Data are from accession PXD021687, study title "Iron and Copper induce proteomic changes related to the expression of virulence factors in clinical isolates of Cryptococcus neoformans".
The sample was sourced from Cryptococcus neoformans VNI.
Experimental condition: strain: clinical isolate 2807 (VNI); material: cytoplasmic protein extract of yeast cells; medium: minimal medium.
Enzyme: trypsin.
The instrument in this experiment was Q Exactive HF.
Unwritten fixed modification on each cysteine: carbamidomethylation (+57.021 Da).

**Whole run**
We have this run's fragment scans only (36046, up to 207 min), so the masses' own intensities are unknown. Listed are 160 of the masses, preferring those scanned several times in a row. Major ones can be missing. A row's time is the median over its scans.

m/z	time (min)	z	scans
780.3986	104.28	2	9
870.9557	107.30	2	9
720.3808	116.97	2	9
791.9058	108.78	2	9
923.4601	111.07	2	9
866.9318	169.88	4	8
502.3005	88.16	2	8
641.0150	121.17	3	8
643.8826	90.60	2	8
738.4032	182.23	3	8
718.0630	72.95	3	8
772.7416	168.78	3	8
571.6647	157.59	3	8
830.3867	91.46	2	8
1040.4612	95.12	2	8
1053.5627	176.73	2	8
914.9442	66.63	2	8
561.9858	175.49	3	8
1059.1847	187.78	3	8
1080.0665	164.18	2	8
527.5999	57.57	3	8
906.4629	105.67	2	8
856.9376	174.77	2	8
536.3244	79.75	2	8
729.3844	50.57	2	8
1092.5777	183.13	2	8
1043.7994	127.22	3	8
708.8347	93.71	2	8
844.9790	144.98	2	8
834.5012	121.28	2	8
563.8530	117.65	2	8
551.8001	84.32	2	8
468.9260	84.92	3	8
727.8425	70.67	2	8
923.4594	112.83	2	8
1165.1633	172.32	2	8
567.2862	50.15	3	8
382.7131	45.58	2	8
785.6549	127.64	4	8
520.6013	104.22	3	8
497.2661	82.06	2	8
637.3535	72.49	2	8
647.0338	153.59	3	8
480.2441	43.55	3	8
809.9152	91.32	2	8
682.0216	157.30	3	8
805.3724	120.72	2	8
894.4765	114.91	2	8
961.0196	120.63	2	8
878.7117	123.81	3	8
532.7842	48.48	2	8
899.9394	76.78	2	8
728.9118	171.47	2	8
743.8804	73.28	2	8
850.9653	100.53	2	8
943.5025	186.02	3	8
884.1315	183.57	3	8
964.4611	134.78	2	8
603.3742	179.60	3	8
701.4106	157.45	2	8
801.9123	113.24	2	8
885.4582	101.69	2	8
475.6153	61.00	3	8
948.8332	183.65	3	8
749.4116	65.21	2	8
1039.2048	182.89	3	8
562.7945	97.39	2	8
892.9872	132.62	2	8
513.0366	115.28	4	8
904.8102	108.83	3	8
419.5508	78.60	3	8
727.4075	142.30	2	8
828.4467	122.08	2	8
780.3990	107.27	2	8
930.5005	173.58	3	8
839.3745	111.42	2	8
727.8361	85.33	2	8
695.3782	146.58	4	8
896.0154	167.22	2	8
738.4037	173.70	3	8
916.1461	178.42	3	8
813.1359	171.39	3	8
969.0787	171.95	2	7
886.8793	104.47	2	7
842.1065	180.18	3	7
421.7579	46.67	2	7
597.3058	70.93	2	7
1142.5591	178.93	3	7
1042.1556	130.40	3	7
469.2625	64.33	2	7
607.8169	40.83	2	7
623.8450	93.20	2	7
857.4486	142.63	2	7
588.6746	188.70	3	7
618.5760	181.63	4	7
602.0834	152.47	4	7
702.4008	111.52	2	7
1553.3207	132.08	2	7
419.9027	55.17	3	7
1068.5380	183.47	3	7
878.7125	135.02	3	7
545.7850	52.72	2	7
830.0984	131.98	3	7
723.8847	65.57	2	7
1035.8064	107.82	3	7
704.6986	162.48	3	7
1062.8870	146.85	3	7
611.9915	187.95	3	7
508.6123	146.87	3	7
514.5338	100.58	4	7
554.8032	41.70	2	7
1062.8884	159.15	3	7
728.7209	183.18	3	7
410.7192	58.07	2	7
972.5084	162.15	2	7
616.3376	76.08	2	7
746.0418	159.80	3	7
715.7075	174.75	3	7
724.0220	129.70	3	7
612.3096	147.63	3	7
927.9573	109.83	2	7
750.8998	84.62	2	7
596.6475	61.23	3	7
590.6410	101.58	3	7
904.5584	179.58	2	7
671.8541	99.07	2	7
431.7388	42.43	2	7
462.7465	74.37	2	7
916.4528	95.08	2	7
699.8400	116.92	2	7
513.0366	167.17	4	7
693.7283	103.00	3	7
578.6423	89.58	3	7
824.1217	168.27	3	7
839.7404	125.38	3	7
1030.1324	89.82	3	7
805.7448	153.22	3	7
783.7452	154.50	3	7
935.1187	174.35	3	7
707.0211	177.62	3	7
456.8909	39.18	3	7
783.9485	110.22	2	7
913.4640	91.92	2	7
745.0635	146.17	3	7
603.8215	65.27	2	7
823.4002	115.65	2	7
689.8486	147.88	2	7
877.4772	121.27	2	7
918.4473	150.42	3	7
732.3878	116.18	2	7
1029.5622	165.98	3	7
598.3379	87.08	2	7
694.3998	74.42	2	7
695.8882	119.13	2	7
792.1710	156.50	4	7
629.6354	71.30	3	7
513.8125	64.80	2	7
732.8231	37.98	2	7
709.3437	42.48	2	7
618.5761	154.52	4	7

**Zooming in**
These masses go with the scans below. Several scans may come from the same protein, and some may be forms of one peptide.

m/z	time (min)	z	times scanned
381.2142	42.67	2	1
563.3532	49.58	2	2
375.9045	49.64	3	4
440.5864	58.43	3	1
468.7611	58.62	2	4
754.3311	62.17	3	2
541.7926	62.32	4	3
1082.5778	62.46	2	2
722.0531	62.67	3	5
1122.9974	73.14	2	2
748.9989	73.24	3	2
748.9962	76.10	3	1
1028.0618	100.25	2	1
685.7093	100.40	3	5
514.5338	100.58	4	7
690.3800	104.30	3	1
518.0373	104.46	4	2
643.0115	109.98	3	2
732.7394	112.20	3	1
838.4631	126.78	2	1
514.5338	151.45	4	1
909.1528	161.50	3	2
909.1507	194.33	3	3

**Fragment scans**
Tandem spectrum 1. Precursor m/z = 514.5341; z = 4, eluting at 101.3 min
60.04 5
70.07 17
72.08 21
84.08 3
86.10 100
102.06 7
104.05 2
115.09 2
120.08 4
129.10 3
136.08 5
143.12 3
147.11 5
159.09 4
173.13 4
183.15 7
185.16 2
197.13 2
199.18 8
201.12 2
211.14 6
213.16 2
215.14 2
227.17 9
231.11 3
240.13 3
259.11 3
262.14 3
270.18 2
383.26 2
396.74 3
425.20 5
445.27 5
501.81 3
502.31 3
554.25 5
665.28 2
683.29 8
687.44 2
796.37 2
Suggested sequence: KHNVTIVPLLGSLEEYDK - secure
Annotated peaks: {"60.04": "immonium S", "70.07": "immonium P", "72.08": "immonium V", "84.08": "immonium K-NH3", "86.10": "immonium L/I", "102.06": "immonium E", "129.10": "y1-H2O+", "136.08": "immonium Y", "147.11": "y1+", "173.13": "int(VT-CO)", "183.15": "int(PL-CO)", "185.16": "int(IV-CO)", "197.13": "int(VP)", "199.18": "int(LL-CO)", "201.12": "int(VT)", "211.14": "int(PL)", "213.16": "int(IV)", "215.14": "int(TI)", "227.17": "int(LL)", "262.14": "y2+", "396.74": "b7++", "425.20": "y3+", "445.27": "b8++", "501.81": "b9++", "502.31": "b9++ 13C", "554.25": "y4+", "665.28": "y5-H2O+", "683.29": "y5+", "796.37": "y6+"}

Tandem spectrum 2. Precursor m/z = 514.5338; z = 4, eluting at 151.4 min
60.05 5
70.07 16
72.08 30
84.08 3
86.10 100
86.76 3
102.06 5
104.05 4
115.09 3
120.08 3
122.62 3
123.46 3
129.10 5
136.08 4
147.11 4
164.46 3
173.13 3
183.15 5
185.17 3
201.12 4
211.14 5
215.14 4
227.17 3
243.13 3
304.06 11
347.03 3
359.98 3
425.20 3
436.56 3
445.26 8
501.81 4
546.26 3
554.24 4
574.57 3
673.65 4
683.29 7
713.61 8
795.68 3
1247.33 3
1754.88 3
The same precursor as scan 1, but 50 min later. Shared peaks include that scan's b8++, b9++, y1+, y3+, y4+ and y5+.
Suggested sequence: KHNVTIVPLLGSLEEYDK - probable
Annotated peaks: {"60.05": "immonium S", "70.07": "immonium P", "72.08": "immonium V", "84.08": "immonium K-NH3", "86.10": "immonium L/I", "102.06": "immonium E", "129.10": "y1-H2O+", "136.08": "immonium Y", "147.11": "y1+", "173.13": "int(VT-CO)", "183.15": "int(PL-CO)", "201.12": "int(VT)", "211.14": "int(PL)", "215.14": "int(TI)", "227.17": "int(LL)", "243.13": "int(LE)", "425.20": "y3+", "445.26": "b8++", "501.81": "b9++", "554.24": "y4+", "683.29": "y5+"}

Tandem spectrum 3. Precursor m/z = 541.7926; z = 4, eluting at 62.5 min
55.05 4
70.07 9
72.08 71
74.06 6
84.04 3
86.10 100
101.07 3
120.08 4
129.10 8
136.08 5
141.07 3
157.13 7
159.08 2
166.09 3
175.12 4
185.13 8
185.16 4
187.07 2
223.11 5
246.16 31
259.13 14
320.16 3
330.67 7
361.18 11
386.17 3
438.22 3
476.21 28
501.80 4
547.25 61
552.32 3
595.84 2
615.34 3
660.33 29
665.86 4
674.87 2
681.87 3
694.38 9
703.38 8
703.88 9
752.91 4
Suggested sequence: SGHRPLLIQTSGTGVLADDAR - secure
Annotated peaks: {"70.07": "immonium P", "72.08": "immonium V", "74.06": "immonium T", "84.04": "immonium Q-NH3", "86.10": "immonium L/I", "101.07": "immonium Q", "141.07": "int(GT-H2O)", "157.13": "int(LA-CO)", "159.08": "int(GT)", "175.12": "y1+", "185.13": "int(LA)", "187.07": "int(AD)", "246.16": "y2+", "330.67": "y6++", "361.18": "y3+", "438.22": "b4+", "476.21": "y4+", "501.80": "b9++", "547.25": "y5+", "552.32": "b10++", "595.84": "b11++", "615.34": "b12-H2O++", "660.33": "y6+", "665.86": "b13-H2O++", "674.87": "b13++", "694.38": "b14-H2O++", "703.38": "b14++", "703.88": "b14++ 13C", "752.91": "b15++"}

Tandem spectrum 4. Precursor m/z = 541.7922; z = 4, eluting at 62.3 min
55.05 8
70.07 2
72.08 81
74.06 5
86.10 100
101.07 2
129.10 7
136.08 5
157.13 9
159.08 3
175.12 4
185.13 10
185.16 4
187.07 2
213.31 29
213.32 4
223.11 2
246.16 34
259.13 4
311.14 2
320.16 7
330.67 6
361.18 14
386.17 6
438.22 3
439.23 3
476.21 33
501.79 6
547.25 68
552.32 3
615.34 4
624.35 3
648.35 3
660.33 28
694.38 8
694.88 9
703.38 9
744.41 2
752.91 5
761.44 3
The same precursor as scan 3 and at about the same time. Recurring here: scan 3's b15++, y1+, y2+, y3+, y4+, y5+, y6+ and y6++.
Suggested sequence: SGHRPLLIQTSGTGVLADDAR - secure
Annotated peaks: {"70.07": "immonium P", "72.08": "immonium V", "74.06": "immonium T", "86.10": "immonium L/I", "101.07": "immonium Q", "157.13": "int(LA-CO)", "159.08": "int(GT)", "175.12": "y1+", "185.13": "int(LA)", "187.07": "int(AD)", "246.16": "y2+", "330.67": "y6++", "361.18": "y3+", "438.22": "b4+", "476.21": "y4+", "501.79": "b9++", "547.25": "y5+", "552.32": "b10++", "615.34": "b12-H2O++", "624.35": "b12++", "648.35": "b6+", "660.33": "y6+", "694.38": "b14-H2O++", "694.88": "b14-H2O++ 13C", "703.38": "b14++", "744.41": "b7-NH3+", "752.91": "b15++", "761.44": "b7+"}

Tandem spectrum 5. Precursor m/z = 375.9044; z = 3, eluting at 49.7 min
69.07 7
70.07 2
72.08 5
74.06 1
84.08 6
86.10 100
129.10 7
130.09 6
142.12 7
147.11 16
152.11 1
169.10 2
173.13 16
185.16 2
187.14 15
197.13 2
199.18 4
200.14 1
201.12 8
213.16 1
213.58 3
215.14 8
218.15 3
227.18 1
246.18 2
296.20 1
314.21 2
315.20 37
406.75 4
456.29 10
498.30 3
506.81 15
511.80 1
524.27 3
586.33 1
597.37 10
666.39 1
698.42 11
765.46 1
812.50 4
Suggested sequence: ITVLIRDPAK - secure
Annotated peaks: {"70.07": "immonium P", "72.08": "immonium V", "74.06": "y1++", "84.08": "immonium K-NH3", "86.10": "immonium L/I", "129.10": "y1-H2O+", "130.09": "y1-NH3+", "147.11": "y1+", "169.10": "int(PA)", "185.16": "int(VL-CO)", "187.14": "a2+", "197.13": "b2-H2O+", "199.18": "int(LI-CO)", "200.14": "y2-H2O+", "201.12": "y2-NH3+", "213.16": "int(VL)", "215.14": "b2+", "218.15": "y2+", "227.18": "int(LI)", "296.20": "b3-H2O+", "314.21": "b3+", "315.20": "y3+", "406.75": "y7++", "456.29": "y8++", "498.30": "int(LIRD)", "506.81": "y9++", "586.33": "y5+", "812.50": "y7+"}

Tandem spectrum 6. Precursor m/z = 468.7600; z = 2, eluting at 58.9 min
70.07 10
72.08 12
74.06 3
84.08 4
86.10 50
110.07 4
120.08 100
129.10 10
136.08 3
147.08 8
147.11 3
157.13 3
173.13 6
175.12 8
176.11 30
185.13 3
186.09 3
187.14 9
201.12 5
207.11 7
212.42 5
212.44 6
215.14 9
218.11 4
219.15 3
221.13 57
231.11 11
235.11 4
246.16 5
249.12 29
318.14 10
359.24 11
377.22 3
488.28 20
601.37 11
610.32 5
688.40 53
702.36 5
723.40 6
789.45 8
Suggested sequence: FTSLEIAR - secure
Annotated peaks: {"74.06": "immonium T", "86.10": "immonium L/I", "120.08": "immonium F", "157.13": "int(IA-CO)", "173.13": "int(SL-CO)", "175.12": "y1+", "185.13": "int(IA)", "201.12": "int(SL)", "221.13": "a2+", "231.11": "b2-H2O+", "246.16": "y2+", "249.12": "b2+", "318.14": "b3-H2O+", "359.24": "y3+", "488.28": "y4+", "601.37": "y5+", "688.40": "y6+", "789.45": "y7+"}

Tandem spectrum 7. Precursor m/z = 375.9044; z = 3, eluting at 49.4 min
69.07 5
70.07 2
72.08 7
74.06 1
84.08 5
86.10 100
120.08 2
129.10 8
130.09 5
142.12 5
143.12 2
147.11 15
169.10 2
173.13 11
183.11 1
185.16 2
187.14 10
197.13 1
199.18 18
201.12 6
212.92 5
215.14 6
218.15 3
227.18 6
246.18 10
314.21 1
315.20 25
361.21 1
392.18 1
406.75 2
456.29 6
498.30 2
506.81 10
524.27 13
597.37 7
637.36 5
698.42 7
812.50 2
Same precursor as scan 5 and at about the same time. The peaks in common include scan 5's y1+, y1++, y2+, y3+, y7+, y7++, y8++ and y9++.
Suggested sequence: ITVLIRDPAK - secure
Annotated peaks: {"70.07": "immonium P", "72.08": "immonium V", "74.06": "y1++", "84.08": "immonium K-NH3", "86.10": "immonium L/I", "129.10": "y1-H2O+", "130.09": "y1-NH3+", "147.11": "y1+", "169.10": "int(PA)", "187.14": "a2+", "197.13": "b2-H2O+", "199.18": "int(LI-CO)", "201.12": "y2-NH3+", "215.14": "b2+", "218.15": "y2+", "227.18": "int(LI)", "314.21": "b3+", "315.20": "y3+", "406.75": "y7++", "456.29": "y8++", "498.30": "y9-NH3++", "506.81": "y9++", "812.50": "y7+"}

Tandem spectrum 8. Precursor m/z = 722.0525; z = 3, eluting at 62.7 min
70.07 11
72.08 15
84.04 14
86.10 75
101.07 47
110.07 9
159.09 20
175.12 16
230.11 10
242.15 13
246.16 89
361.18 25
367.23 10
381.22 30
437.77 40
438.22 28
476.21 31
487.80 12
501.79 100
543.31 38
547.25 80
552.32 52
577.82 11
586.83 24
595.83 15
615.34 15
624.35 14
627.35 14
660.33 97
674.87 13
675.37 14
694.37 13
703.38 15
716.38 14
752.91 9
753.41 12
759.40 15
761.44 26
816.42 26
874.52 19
The same neutral mass as scan 4, at another charge and at about the same time. Recurring here: scan 4's b14++, b15++, y1+, y2+, y3+, y4+, y5+ and y6+.
Suggested sequence: SGHRPLLIQTSGTGVLADDAR - secure
Annotated peaks: {"70.07": "immonium P", "72.08": "immonium V", "84.04": "immonium Q-NH3", "86.10": "immonium L/I", "101.07": "immonium Q", "110.07": "immonium H", "175.12": "y1+", "230.11": "int(QT)", "242.15": "int(IQ)", "246.16": "y2+", "361.18": "y3+", "381.22": "b7++", "437.77": "b8++", "438.22": "b4+", "476.21": "y4+", "501.79": "b9++", "543.31": "b10-H2O++", "547.25": "y5+", "552.32": "b10++", "586.83": "b11-H2O++", "595.83": "b11++", "615.34": "b12-H2O++", "624.35": "b12++", "660.33": "y6+", "674.87": "b13++", "675.37": "b13++ 13C", "694.37": "b14-H2O++", "703.38": "b14++", "716.38": "precursor-NH3+++", "752.91": "b15++", "753.41": "b15++ 13C", "759.40": "y7+", "761.44": "b7+", "816.42": "y8+", "874.52": "b8+"}

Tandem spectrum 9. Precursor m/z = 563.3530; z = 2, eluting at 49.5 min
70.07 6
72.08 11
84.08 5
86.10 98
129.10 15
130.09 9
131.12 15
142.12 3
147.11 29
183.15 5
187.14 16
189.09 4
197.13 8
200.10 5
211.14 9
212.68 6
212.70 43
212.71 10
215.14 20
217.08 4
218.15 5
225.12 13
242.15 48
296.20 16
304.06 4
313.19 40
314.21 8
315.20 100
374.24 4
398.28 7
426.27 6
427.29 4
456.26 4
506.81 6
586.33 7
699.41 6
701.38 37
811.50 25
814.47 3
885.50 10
Same neutral mass as scan 5, at another charge and at about the same time. Shared peaks include scan 5's b2+, b3+, y1+, y2+, y3+, y5+ and y9++.
Suggested sequence: ITVLIRDPAK - secure
Annotated peaks: {"70.07": "immonium P", "72.08": "immonium V", "84.08": "immonium K-NH3", "86.10": "immonium L/I", "129.10": "y1-H2O+", "130.09": "y1-NH3+", "147.11": "y1+", "187.14": "a2+", "197.13": "b2-H2O+", "215.14": "b2+", "218.15": "y2+", "296.20": "b3-H2O+", "314.21": "b3+", "315.20": "y3+", "427.29": "b4+", "506.81": "y9++", "586.33": "y5+", "699.41": "y6+", "811.50": "b7+"}

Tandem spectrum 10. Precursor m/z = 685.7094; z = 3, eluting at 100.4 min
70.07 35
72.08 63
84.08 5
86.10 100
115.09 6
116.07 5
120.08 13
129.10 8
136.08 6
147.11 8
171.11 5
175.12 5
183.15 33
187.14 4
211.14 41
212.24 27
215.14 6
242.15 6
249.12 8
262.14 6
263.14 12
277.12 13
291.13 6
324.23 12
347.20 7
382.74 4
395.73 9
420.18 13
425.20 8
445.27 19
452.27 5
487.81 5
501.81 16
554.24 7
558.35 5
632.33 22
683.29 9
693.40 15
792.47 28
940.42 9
Same neutral mass as scan 2, at another charge, but 51 min earlier. Recurring here: scan 2's b8++, b9++, y1+, y3+, y4+ and y5+.
Suggested sequence: KHNVTIVPLLGSLEEYDK - secure
Annotated peaks: {"70.07": "immonium P", "72.08": "immonium V", "84.08": "immonium K-NH3", "86.10": "immonium L/I", "129.10": "y1-H2O+", "136.08": "immonium Y", "147.11": "y1+", "171.11": "int(LG)", "183.15": "int(PL-CO)", "187.14": "int(TI-CO)", "211.14": "int(PL)", "215.14": "int(TI)", "262.14": "y2+", "324.23": "int(PLL)", "347.20": "b6++", "425.20": "y3+", "445.27": "b8++", "501.81": "b9++", "554.24": "y4+", "558.35": "b10++", "632.33": "y11++", "683.29": "y5+", "693.40": "b6+", "792.47": "b7+", "940.42": "y8+"}

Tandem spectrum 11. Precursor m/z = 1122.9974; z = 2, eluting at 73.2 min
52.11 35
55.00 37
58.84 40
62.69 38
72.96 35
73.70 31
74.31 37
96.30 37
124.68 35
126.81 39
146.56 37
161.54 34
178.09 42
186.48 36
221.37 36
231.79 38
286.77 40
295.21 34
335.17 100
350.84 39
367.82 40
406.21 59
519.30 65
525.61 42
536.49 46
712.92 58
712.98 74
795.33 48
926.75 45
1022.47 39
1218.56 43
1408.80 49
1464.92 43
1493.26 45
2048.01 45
Suggested sequence: DAAADHDVVVSCANADDLAGMK - uncertain
Annotated peaks: {"335.17": "y3+", "406.21": "y4+", "519.30": "y5+", "795.33": "b8+"}

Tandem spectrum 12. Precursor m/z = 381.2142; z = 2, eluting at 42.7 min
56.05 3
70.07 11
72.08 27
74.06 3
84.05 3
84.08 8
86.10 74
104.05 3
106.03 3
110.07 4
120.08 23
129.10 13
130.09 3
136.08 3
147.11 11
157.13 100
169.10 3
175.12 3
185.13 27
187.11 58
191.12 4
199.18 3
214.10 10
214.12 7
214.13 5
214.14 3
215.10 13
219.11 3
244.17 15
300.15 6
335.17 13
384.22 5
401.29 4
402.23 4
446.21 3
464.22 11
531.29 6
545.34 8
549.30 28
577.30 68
Suggested sequence: AILEGMK - secure
Annotated peaks: {"84.05": "immonium E-H2O", "84.08": "immonium K-NH3", "86.10": "immonium L/I", "104.05": "immonium M", "129.10": "y1-H2O+", "130.09": "y1-NH3+", "147.11": "y1+", "157.13": "a2+", "185.13": "b2+", "300.15": "int(LEG)", "335.17": "y3+", "446.21": "y4-H2O+", "464.22": "y4+", "577.30": "y5+"}

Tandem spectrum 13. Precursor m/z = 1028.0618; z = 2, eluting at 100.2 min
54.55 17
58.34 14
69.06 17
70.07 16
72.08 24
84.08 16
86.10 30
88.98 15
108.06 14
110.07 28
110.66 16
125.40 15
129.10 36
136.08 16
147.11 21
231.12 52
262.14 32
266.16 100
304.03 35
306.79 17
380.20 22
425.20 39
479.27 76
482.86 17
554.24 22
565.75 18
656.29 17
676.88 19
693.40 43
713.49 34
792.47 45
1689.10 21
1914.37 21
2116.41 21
Same neutral mass as scan 1, in a different charge state. Recurring here: that scan's y1+, y2+, y3+ and y4+.
Suggested sequence: KHNVTIVPLLGSLEEYDK - secure
Annotated peaks: {"70.07": "immonium P", "72.08": "immonium V", "84.08": "immonium K-NH3", "86.10": "immonium L/I", "110.07": "immonium H", "129.10": "y1-H2O+", "136.08": "immonium Y", "147.11": "y1+", "262.14": "y2+", "266.16": "b2+", "380.20": "b3+", "425.20": "y3+", "479.27": "b4+", "554.24": "y4+", "693.40": "b6+", "792.47": "b7+"}

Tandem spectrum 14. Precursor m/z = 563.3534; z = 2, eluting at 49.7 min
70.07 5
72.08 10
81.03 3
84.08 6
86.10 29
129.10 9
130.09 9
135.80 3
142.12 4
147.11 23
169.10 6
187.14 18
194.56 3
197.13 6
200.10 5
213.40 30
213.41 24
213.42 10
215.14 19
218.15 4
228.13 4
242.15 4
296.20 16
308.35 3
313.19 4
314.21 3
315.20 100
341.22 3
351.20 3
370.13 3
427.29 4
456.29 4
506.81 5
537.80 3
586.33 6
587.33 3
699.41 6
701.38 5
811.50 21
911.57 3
The same precursor as scan 9 and at about the same time. Recurring here: that scan's b4+, b7+, y1+, y2+, y3+, y5+, y6+ and y9++.
Suggested sequence: ITVLIRDPAK - secure
Annotated peaks: {"70.07": "immonium P", "72.08": "immonium V", "84.08": "immonium K-NH3", "86.10": "immonium L/I", "129.10": "y1-H2O+", "130.09": "y1-NH3+", "147.11": "y1+", "169.10": "int(PA)", "187.14": "a2+", "197.13": "b2-H2O+", "215.14": "b2+", "218.15": "y2+", "296.20": "b3-H2O+", "314.21": "b3+", "315.20": "y3+", "427.29": "b4+", "456.29": "y8++", "506.81": "y9++", "586.33": "y5+", "699.41": "y6+", "811.50": "b7+", "911.57": "y8+"}

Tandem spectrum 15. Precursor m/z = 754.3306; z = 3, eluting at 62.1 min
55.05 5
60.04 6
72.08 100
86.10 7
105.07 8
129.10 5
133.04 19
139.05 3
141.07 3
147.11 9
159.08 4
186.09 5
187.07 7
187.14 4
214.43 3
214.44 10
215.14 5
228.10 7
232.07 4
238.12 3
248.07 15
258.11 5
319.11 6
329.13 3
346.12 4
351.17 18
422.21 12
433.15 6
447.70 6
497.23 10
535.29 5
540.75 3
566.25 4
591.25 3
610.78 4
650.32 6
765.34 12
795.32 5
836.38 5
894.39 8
Suggested sequence: DAAADHDVVVSCANADDLAGM[+15.9949]K - secure
Annotated peaks: {"60.04": "immonium S", "72.08": "immonium V", "86.10": "immonium L/I", "129.10": "y1-H2O+", "133.04": "immonium C(cam)", "147.11": "y1+", "159.08": "a2+", "186.09": "int(AN)", "187.07": "b2+", "232.07": "int(CA)", "248.07": "int(SC)", "258.11": "b3+", "319.11": "int(SCA)", "346.12": "int(CAN)", "351.17": "y3+", "422.21": "y4+", "433.15": "int(SCAN)", "447.70": "b9++", "497.23": "b10++", "535.29": "y5+", "540.75": "b11++", "591.25": "y11++", "650.32": "y6+", "765.34": "y7+", "795.32": "b8+", "836.38": "y8+", "894.39": "b9+"}

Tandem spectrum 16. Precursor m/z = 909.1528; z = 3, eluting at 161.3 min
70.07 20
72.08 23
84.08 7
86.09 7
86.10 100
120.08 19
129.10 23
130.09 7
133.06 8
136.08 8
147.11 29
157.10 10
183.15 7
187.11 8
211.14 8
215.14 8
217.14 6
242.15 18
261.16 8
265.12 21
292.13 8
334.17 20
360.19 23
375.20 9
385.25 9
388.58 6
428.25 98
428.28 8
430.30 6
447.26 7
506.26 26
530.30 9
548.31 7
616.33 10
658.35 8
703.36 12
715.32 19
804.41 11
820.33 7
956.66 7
Suggested sequence: SVFLTGATGYIGGTALEAVITSSTPPSK - probable
Annotated peaks: {"70.07": "immonium P", "72.08": "immonium V", "84.08": "immonium K-NH3", "86.10": "immonium L/I", "120.08": "immonium F", "129.10": "y1-H2O+", "130.09": "y1-NH3+", "136.08": "immonium Y", "147.11": "y1+", "157.10": "y3-H2O++", "187.11": "b2+", "215.14": "int(LT)", "261.16": "int(FL)", "334.17": "b3+", "428.25": "y4+", "447.26": "b4+", "530.30": "b5-H2O+", "548.31": "b5+", "616.33": "y6+", "658.35": "b7-H2O+", "703.36": "y7+", "804.41": "y8+"}

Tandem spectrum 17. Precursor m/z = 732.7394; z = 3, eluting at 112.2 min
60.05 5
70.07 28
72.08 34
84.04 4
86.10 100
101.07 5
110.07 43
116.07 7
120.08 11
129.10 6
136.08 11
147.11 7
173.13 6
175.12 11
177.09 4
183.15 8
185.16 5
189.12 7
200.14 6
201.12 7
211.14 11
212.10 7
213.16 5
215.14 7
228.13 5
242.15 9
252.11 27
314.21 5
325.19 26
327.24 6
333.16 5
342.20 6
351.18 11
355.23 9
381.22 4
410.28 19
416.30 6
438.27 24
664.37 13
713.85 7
Suggested sequence: HNVTIVPLLGSLEEYDKLR - probable
Annotated peaks: {"60.05": "immonium S", "70.07": "immonium P", "72.08": "immonium V", "84.04": "immonium E-H2O", "86.10": "immonium L/I", "110.07": "immonium H", "136.08": "immonium Y", "173.13": "int(VT-CO)", "175.12": "y1+", "183.15": "int(PL-CO)", "185.16": "int(IV-CO)", "200.14": "y3-NH3++", "201.12": "int(VT)", "211.14": "int(PL)", "213.16": "int(IV)", "215.14": "int(TI)", "252.11": "b2+", "314.21": "int(VTI)", "333.16": "b3-H2O+", "351.18": "b3+", "381.22": "b7++", "416.30": "y3+", "664.37": "b6+"}

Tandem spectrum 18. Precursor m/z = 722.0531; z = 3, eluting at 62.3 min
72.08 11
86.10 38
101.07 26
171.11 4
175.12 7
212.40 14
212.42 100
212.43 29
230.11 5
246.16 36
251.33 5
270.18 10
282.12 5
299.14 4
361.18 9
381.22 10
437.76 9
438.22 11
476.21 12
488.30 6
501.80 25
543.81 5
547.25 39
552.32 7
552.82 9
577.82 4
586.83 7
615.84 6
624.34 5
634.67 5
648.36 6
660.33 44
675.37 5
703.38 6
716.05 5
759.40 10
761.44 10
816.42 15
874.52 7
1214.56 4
The same precursor as scan 8 and at about the same time. The peaks in common include that scan's y1+, y2+, y3+, y4+, y5+, y6+, y7+ and y8+.
Suggested sequence: SGHRPLLIQTSGTGVLADDAR - secure
Annotated peaks: {"72.08": "immonium V", "86.10": "immonium L/I", "101.07": "immonium Q", "175.12": "y1+", "230.11": "int(QT)", "246.16": "y2+", "270.18": "int(GVL)", "282.12": "b3+", "361.18": "y3+", "381.22": "b7++", "437.76": "b8++", "438.22": "b4+", "476.21": "y4+", "501.80": "b9++", "547.25": "y5+", "552.32": "b10++", "552.82": "b10++ 13C", "586.83": "b11-H2O++", "624.34": "b12++", "648.36": "b6+", "660.33": "y6+", "703.38": "b14++", "716.05": "precursor-H2O+++", "759.40": "y7+", "761.44": "b7+", "816.42": "y8+", "874.52": "b8+"}

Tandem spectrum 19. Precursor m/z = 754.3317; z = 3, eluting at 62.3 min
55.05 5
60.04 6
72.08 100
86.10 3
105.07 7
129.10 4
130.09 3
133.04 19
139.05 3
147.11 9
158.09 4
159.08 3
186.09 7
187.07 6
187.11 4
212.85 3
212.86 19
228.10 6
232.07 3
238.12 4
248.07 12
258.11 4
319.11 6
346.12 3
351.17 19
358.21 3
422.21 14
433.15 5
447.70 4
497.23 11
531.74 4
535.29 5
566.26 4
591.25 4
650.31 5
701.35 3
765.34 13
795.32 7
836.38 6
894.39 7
Same precursor as scan 15 and at about the same time. Shared peaks include that scan's y1+, y3+, y4+, y5+, y6+, y7+, y8+ and y11++.
Suggested sequence: DAAADHDVVVSCANADDLAGM[+15.9949]K - secure
Annotated peaks: {"60.04": "immonium S", "72.08": "immonium V", "86.10": "immonium L/I", "129.10": "y1-H2O+", "130.09": "y1-NH3+", "133.04": "immonium C(cam)", "147.11": "y1+", "158.09": "int(AN-CO)", "159.08": "a2+", "186.09": "int(AN)", "187.07": "b2+", "187.11": "int(VS)", "232.07": "int(CA)", "248.07": "int(SC)", "258.11": "b3+", "319.11": "int(SCA)", "346.12": "int(CAN)", "351.17": "y3+", "358.21": "y4-CH4SO+", "422.21": "y4+", "433.15": "int(SCAN)", "447.70": "b9++", "497.23": "b10++", "531.74": "b11-H2O++", "535.29": "y5+", "591.25": "y11++", "650.31": "y6+", "701.35": "y7-CH4SO+", "765.34": "y7+", "795.32": "b8+", "836.38": "y8+", "894.39": "b9+"}

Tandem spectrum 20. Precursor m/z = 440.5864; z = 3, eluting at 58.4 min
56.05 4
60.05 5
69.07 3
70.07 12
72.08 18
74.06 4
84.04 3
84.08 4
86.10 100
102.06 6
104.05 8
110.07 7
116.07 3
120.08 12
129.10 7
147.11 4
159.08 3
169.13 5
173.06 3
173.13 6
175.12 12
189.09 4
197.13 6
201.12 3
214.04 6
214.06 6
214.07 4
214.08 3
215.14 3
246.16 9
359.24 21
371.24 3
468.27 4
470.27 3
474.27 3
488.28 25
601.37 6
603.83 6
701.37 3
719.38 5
Compared with scan 6, this peptide measures about 383.23 Da heavier. Shared peaks include that scan's y1+, y2+, y3+, y4+ and y5+.
Suggested sequence: INRFTSLEIAR - secure
Annotated peaks: {"60.05": "immonium S", "74.06": "immonium T", "84.04": "immonium E-H2O", "86.10": "immonium L/I", "102.06": "immonium E", "120.08": "immonium F", "173.13": "int(SL-CO)", "175.12": "y1+", "189.09": "int(TS)", "201.12": "int(SL)", "246.16": "y2+", "359.24": "y3+", "470.27": "y4-H2O+", "488.28": "y4+", "601.37": "y5+", "603.83": "y10++", "701.37": "b6-H2O+", "719.38": "b6+"}

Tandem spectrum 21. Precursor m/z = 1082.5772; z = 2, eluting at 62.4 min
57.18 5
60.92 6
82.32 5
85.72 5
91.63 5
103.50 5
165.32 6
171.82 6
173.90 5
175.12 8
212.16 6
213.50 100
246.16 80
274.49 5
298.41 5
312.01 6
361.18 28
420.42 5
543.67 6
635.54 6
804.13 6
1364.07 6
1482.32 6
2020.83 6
The same neutral mass as scan 4, in a different charge state and at about the same time. Recurring here: scan 4's y1+, y2+ and y3+.
Suggested sequence: SGHRPLLIQTSGTGVLADDAR - uncertain
Annotated peaks: {"175.12": "y1+", "246.16": "y2+", "361.18": "y3+"}

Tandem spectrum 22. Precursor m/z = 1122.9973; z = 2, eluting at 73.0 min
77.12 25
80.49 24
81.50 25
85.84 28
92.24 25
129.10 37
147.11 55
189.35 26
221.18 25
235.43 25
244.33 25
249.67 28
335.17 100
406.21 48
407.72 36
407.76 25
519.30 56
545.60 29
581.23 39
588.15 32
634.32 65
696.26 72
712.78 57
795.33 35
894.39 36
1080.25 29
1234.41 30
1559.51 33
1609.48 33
Compared with scan 15, this peptide measures about 15.99 Da lighter. Recurring here: that scan's b8+, b9+ and y1+. Moved by the same mass: scan 15's y3+ to 335.17, y4+ to 406.21, y5+ to 519.30, y6+ to 634.32.
Suggested sequence: DAAADHDVVVSCANADDLAGMK - probable
Annotated peaks: {"129.10": "y1-H2O+", "147.11": "y1+", "335.17": "y3+", "406.21": "y4+", "519.30": "y5+", "581.23": "b6+", "634.32": "y6+", "696.26": "b7+", "795.33": "b8+", "894.39": "b9+"}

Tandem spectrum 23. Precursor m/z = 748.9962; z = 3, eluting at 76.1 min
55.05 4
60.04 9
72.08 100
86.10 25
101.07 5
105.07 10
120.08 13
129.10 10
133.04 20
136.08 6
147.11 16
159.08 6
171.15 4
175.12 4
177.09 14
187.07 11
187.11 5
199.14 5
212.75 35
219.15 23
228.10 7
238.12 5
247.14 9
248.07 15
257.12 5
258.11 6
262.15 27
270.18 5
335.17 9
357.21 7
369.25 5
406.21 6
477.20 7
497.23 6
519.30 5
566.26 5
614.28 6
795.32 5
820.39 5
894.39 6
The same neutral mass as scan 22, in a different charge state, but 3 min later. The peaks in common include scan 22's b8+, b9+, y1+, y3+, y4+ and y5+.
Suggested sequence: DAAADHDVVVSCANADDLAGMK - probable
Annotated peaks: {"60.04": "immonium S", "72.08": "immonium V", "86.10": "immonium L/I", "129.10": "y1-H2O+", "133.04": "immonium C(cam)", "147.11": "y1+", "159.08": "a2+", "171.15": "int(VV-CO)", "187.07": "b2+", "187.11": "int(VS)", "199.14": "int(VV)", "248.07": "int(SC)", "257.12": "int(ANA)", "258.11": "b3+", "335.17": "y3+", "406.21": "y4+", "497.23": "b10++", "519.30": "y5+", "795.32": "b8+", "820.39": "y8+", "894.39": "b9+"}

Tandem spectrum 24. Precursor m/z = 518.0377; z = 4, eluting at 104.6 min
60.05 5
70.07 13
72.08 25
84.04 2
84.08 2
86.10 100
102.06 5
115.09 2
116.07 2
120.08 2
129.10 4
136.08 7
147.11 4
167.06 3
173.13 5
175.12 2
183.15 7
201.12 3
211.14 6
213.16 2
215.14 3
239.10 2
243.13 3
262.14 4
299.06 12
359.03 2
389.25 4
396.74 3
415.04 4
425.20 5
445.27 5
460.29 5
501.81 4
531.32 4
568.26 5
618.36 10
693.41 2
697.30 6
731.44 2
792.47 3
Relative to scan 13, this peptide measures about 14.01 Da heavier. Recurring here: scan 13's b6+, b7+, y1+, y2+ and y3+. Shifted by that mass: that scan's y4+ to 568.26.
Suggested sequence: KHNVTIVPLLGSLEE[+14.0157]YDK - probable
Annotated peaks: {"60.05": "immonium S", "70.07": "immonium P", "72.08": "immonium V", "84.04": "immonium E-H2O", "84.08": "immonium K-NH3", "86.10": "immonium L/I", "102.06": "immonium E", "129.10": "y1-H2O+", "136.08": "immonium Y", "147.11": "y1+", "173.13": "int(VT-CO)", "183.15": "int(PL-CO)", "201.12": "int(VT)", "211.14": "int(PL)", "213.16": "int(IV)", "215.14": "int(TI)", "243.13": "int(LE)", "262.14": "y2+", "396.74": "b7++", "425.20": "y3+", "445.27": "b8++", "501.81": "b9++", "568.26": "y4+", "693.41": "b6+", "697.30": "y5+", "792.47": "b7+"}

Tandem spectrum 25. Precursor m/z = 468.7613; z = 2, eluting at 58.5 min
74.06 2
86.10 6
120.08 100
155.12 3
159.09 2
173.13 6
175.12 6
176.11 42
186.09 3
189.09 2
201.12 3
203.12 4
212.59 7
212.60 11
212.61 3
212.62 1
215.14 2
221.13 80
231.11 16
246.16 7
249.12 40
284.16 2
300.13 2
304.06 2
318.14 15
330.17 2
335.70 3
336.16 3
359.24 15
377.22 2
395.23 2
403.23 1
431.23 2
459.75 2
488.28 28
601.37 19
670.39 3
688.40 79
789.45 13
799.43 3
Same precursor as scan 6 and at about the same time. The peaks in common include that scan's b2+, y1+, y2+, y3+, y4+, y5+, y6+ and y7+.
Suggested sequence: FTSLEIAR - secure
Annotated peaks: {"74.06": "immonium T", "86.10": "immonium L/I", "120.08": "immonium F", "173.13": "int(SL-CO)", "175.12": "y1+", "189.09": "int(TS)", "201.12": "int(SL)", "221.13": "a2+", "231.11": "b2-H2O+", "246.16": "y2+", "249.12": "b2+", "318.14": "b3-H2O+", "330.17": "int(SLE)", "335.70": "y6-H2O++", "336.16": "b3+", "359.24": "y3+", "395.23": "y7++", "431.23": "b4-H2O+", "459.75": "precursor-H2O++", "488.28": "y4+", "601.37": "y5+", "670.39": "y6-H2O+", "688.40": "y6+", "789.45": "y7+"}

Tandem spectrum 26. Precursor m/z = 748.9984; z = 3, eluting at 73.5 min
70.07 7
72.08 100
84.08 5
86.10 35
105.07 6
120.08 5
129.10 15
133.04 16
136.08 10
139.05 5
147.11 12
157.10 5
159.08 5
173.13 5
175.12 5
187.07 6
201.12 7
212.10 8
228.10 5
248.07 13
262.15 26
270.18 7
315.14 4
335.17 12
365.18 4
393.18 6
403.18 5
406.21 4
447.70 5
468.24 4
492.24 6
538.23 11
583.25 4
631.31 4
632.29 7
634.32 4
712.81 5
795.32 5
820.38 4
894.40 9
Same precursor as scan 23, but 3 min earlier. The peaks in common include that scan's b2+, b8+, b9+, y1+, y3+, y4+ and y8+.
Suggested sequence: DAAADHDVVVSCANADDLAGMK - probable
Annotated peaks: {"72.08": "immonium V", "84.08": "immonium K-NH3", "86.10": "immonium L/I", "129.10": "y1-H2O+", "133.04": "immonium C(cam)", "147.11": "y1+", "159.08": "a2+", "187.07": "b2+", "248.07": "int(SC)", "335.17": "y3+", "406.21": "y4+", "447.70": "b9++", "583.25": "y11++", "634.32": "y6+", "795.32": "b8+", "820.38": "y8+", "894.40": "b9+"}

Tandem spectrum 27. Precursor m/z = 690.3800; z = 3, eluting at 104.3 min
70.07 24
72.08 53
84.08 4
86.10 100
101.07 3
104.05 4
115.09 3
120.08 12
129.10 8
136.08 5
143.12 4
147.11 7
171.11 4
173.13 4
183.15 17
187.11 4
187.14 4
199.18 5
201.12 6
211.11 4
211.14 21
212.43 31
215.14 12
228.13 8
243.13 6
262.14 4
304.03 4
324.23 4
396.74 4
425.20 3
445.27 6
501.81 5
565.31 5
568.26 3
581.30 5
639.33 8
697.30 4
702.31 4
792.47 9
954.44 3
The same neutral mass as scan 24, at another charge and at about the same time. Shared peaks include that scan's b7++, b8++, b9++, y1+, y2+, y3+, y4+ and y5+.
Suggested sequence: KHNVTIVPLLGSLEE[+14.0157]YDK - probable
Annotated peaks: {"70.07": "immonium P", "72.08": "immonium V", "84.08": "immonium K-NH3", "86.10": "immonium L/I", "129.10": "y1-H2O+", "136.08": "immonium Y", "143.12": "int(LG-CO)", "147.11": "y1+", "171.11": "int(LG)", "173.13": "int(VT-CO)", "183.15": "int(PL-CO)", "187.14": "int(TI-CO)", "201.12": "int(VT)", "211.14": "int(PL)", "215.14": "int(TI)", "243.13": "int(LE)", "262.14": "y2+", "324.23": "int(PLL)", "396.74": "b7++", "425.20": "y3+", "445.27": "b8++", "501.81": "b9++", "568.26": "y4+", "639.33": "y11++", "697.30": "y5+", "792.47": "b7+", "954.44": "y8+"}

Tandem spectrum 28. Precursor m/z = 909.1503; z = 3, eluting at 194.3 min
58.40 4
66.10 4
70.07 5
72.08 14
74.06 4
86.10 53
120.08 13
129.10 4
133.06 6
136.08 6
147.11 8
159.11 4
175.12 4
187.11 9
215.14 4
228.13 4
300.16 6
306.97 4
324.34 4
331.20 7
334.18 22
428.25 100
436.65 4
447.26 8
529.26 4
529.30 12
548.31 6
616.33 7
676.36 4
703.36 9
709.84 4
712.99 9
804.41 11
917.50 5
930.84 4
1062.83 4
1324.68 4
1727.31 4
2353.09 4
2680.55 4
The same precursor as scan 16, but 33 min later. Shared peaks include scan 16's b3+, b4+, b5+, y1+, y4+, y6+, y7+ and y8+.
Suggested sequence: SVFLTGATGYIGGTALEAVITSSTPPSK - probable
Annotated peaks: {"70.07": "immonium P", "72.08": "immonium V", "74.06": "y1++", "86.10": "immonium L/I", "120.08": "immonium F", "129.10": "y1-H2O+", "136.08": "immonium Y", "147.11": "y1+", "159.11": "a2+", "187.11": "b2+", "215.14": "int(LT)", "228.13": "int(IGG)", "300.16": "y6-NH3++", "331.20": "y3+", "334.18": "b3+", "428.25": "y4+", "447.26": "b4+", "529.30": "y5+", "548.31": "b5+", "616.33": "y6+", "676.36": "b7+", "703.36": "y7+", "804.41": "y8+", "917.50": "y9+"}

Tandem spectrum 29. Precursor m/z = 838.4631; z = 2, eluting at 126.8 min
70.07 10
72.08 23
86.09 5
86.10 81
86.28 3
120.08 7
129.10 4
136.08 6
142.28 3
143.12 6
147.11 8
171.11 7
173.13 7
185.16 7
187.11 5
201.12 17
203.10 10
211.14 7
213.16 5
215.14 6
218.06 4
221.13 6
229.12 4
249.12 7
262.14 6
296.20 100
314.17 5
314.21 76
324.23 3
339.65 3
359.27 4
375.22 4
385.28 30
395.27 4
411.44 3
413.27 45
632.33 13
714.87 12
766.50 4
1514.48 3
Against scan 10, the neutral mass is about 379.19 Da lighter. The peaks in common include that scan's y1+, y2+ and y11++. Shifted by that mass: that scan's b6+ to 314.21 (b3+ here), b7+ to 413.27 (b4+ here).
Suggested sequence: VTIVPLLGSLEEYDK - favoured
Annotated peaks: {"70.07": "immonium P", "72.08": "immonium V", "86.10": "immonium L/I", "129.10": "y1-H2O+", "136.08": "immonium Y", "143.12": "int(LG-CO)", "147.11": "y1+", "171.11": "int(LG)", "173.13": "a2+", "185.16": "int(IV-CO)", "201.12": "b2+", "211.14": "int(PL)", "213.16": "int(IV)", "215.14": "int(TI)", "262.14": "y2+", "296.20": "b3-H2O+", "314.21": "b3+", "324.23": "int(PLL)", "385.28": "a4+", "395.27": "b4-H2O+", "413.27": "b4+", "632.33": "y11++"}

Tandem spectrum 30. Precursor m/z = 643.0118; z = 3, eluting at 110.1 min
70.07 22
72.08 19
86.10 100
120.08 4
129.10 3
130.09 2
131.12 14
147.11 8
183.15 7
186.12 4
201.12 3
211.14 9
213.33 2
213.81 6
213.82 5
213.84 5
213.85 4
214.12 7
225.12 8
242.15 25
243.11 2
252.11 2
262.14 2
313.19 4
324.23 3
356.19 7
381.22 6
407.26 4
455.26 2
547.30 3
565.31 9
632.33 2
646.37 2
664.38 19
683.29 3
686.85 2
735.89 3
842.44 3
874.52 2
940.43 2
Against scan 2, the neutral mass is about 128.09 Da lighter. Shared peaks include that scan's y1+ and y5+. Moved by the same mass, divided by the ion's charge: scan 2's b8++ to 381.22 (b7++ here).
Suggested sequence: HNVTIVPLLGSLEEYDK - secure
Annotated peaks: {"70.07": "immonium P", "72.08": "immonium V", "86.10": "immonium L/I", "129.10": "y1-H2O+", "130.09": "y1-NH3+", "147.11": "y1+", "183.15": "int(PL-CO)", "186.12": "int(NV-CO)", "201.12": "int(VT)", "211.14": "int(PL)", "214.12": "int(NV)", "252.11": "b2+", "262.14": "y2+", "324.23": "int(PLL)", "381.22": "b7++", "547.30": "b5-H2O+", "565.31": "b5+", "632.33": "y11++", "646.37": "b6-H2O+", "664.38": "b6+", "683.29": "y5+", "874.52": "b8+", "940.43": "y8+"}

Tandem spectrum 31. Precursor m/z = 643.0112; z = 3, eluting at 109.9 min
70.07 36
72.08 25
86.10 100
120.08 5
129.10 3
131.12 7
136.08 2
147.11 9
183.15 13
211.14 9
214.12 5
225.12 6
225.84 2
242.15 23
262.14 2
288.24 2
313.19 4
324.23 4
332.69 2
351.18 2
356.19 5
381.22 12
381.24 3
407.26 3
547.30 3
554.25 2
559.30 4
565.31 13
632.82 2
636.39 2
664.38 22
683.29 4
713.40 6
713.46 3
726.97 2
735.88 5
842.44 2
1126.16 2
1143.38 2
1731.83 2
Same precursor as scan 30 and at about the same time. Shared peaks include scan 30's b5+, b6+, b7++, y1+, y2+ and y5+.
Suggested sequence: HNVTIVPLLGSLEEYDK - secure
Annotated peaks: {"70.07": "immonium P", "72.08": "immonium V", "86.10": "immonium L/I", "129.10": "y1-H2O+", "136.08": "immonium Y", "147.11": "y1+", "183.15": "int(PL-CO)", "211.14": "int(PL)", "214.12": "int(NV)", "262.14": "y2+", "324.23": "int(PLL)", "332.69": "b6++", "351.18": "b3+", "381.22": "b7++", "547.30": "b5-H2O+", "554.25": "y4+", "565.31": "b5+", "636.39": "a6+", "664.38": "b6+", "683.29": "y5+"}

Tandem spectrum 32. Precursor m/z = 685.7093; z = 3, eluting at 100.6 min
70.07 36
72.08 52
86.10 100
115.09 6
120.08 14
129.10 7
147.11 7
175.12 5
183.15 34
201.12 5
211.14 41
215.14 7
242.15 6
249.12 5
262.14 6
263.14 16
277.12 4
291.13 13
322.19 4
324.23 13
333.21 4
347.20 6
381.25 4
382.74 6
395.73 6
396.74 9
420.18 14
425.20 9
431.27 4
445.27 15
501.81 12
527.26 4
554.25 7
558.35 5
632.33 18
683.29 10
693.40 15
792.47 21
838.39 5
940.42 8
Same neutral mass as scan 2, at another charge, but 51 min earlier. Shared peaks include that scan's b8++, b9++, y1+, y3+, y4+ and y5+.
Suggested sequence: KHNVTIVPLLGSLEEYDK - secure
Annotated peaks: {"70.07": "immonium P", "72.08": "immonium V", "86.10": "immonium L/I", "129.10": "y1-H2O+", "147.11": "y1+", "183.15": "int(PL-CO)", "201.12": "int(VT)", "211.14": "int(PL)", "215.14": "int(TI)", "262.14": "y2+", "324.23": "int(PLL)", "347.20": "b6++", "381.25": "int(PLLG)", "396.74": "b7++", "425.20": "y3+", "445.27": "b8++", "501.81": "b9++", "527.26": "y9++", "554.25": "y4+", "558.35": "b10++", "632.33": "y11++", "683.29": "y5+", "693.40": "b6+", "792.47": "b7+", "940.42": "y8+"}

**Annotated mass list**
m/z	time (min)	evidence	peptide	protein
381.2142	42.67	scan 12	AILEGMK	NAD dependent epimerase/dehydratase (J9VN50)
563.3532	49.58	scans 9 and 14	ITVLIRDPAK	NAD dependent epimerase/dehydratase (J9VN50)
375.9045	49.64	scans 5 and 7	ITVLIRDPAK	NAD dependent epimerase/dehydratase (J9VN50)
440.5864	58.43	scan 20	INRFTSLEIAR	NAD dependent epimerase/dehydratase (J9VN50)
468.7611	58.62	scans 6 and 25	FTSLEIAR	NAD dependent epimerase/dehydratase (J9VN50)
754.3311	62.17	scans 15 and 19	DAAADHDVVVSCANADDLAGM[+15.9949]K	NAD dependent epimerase/dehydratase (J9VN50)
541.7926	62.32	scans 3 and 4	SGHRPLLIQTSGTGVLADDAR	NAD dependent epimerase/dehydratase (J9VN50)
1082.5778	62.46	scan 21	SGHRPLLIQTSGTGVLADDAR (uncertain)	NAD dependent epimerase/dehydratase (J9VN50), if the peptide is right
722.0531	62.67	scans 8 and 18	SGHRPLLIQTSGTGVLADDAR	NAD dependent epimerase/dehydratase (J9VN50)
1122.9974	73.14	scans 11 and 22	DAAADHDVVVSCANADDLAGMK	NAD dependent epimerase/dehydratase (J9VN50)
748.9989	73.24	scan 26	DAAADHDVVVSCANADDLAGMK	NAD dependent epimerase/dehydratase (J9VN50)
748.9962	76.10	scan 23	DAAADHDVVVSCANADDLAGMK	NAD dependent epimerase/dehydratase (J9VN50)
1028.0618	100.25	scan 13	KHNVTIVPLLGSLEEYDK	NAD dependent epimerase/dehydratase (J9VN50)
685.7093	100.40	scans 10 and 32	KHNVTIVPLLGSLEEYDK	NAD dependent epimerase/dehydratase (J9VN50)
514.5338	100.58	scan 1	KHNVTIVPLLGSLEEYDK	NAD dependent epimerase/dehydratase (J9VN50)
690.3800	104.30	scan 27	KHNVTIVPLLGSLEE[+14.0157]YDK	NAD dependent epimerase/dehydratase (J9VN50)
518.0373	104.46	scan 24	KHNVTIVPLLGSLEE[+14.0157]YDK	NAD dependent epimerase/dehydratase (J9VN50)
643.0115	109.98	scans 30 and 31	HNVTIVPLLGSLEEYDK	NAD dependent epimerase/dehydratase (J9VN50)
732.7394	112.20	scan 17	HNVTIVPLLGSLEEYDKLR	NAD dependent epimerase/dehydratase (J9VN50)
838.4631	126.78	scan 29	VTIVPLLGSLEEYDK (uncertain)	NAD dependent epimerase/dehydratase (J9VN50), if the peptide is right
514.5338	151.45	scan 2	KHNVTIVPLLGSLEEYDK	NAD dependent epimerase/dehydratase (J9VN50)
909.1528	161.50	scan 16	SVFLTGATGYIGGTALEAVITSSTPPSK	NAD dependent epimerase/dehydratase (J9VN50)
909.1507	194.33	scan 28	SVFLTGATGYIGGTALEAVITSSTPPSK	NAD dependent epimerase/dehydratase (J9VN50)

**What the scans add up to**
- Scans 1, 2, 3, 4, 5, 6, 7, 8, 9, 10, 12, 13, 14, 15, 16, 17, 18, 19, 20, 22, 23, 24, 25, 26, 27, 28, 30, 31 and 32: 10 peptides of NAD dependent epimerase/dehydratase (CNAG_02673, J9VN50). These scans cover residues 5-102 and 108-128 of its 364 residues. Scans 11, 21 and 29 may belong here too.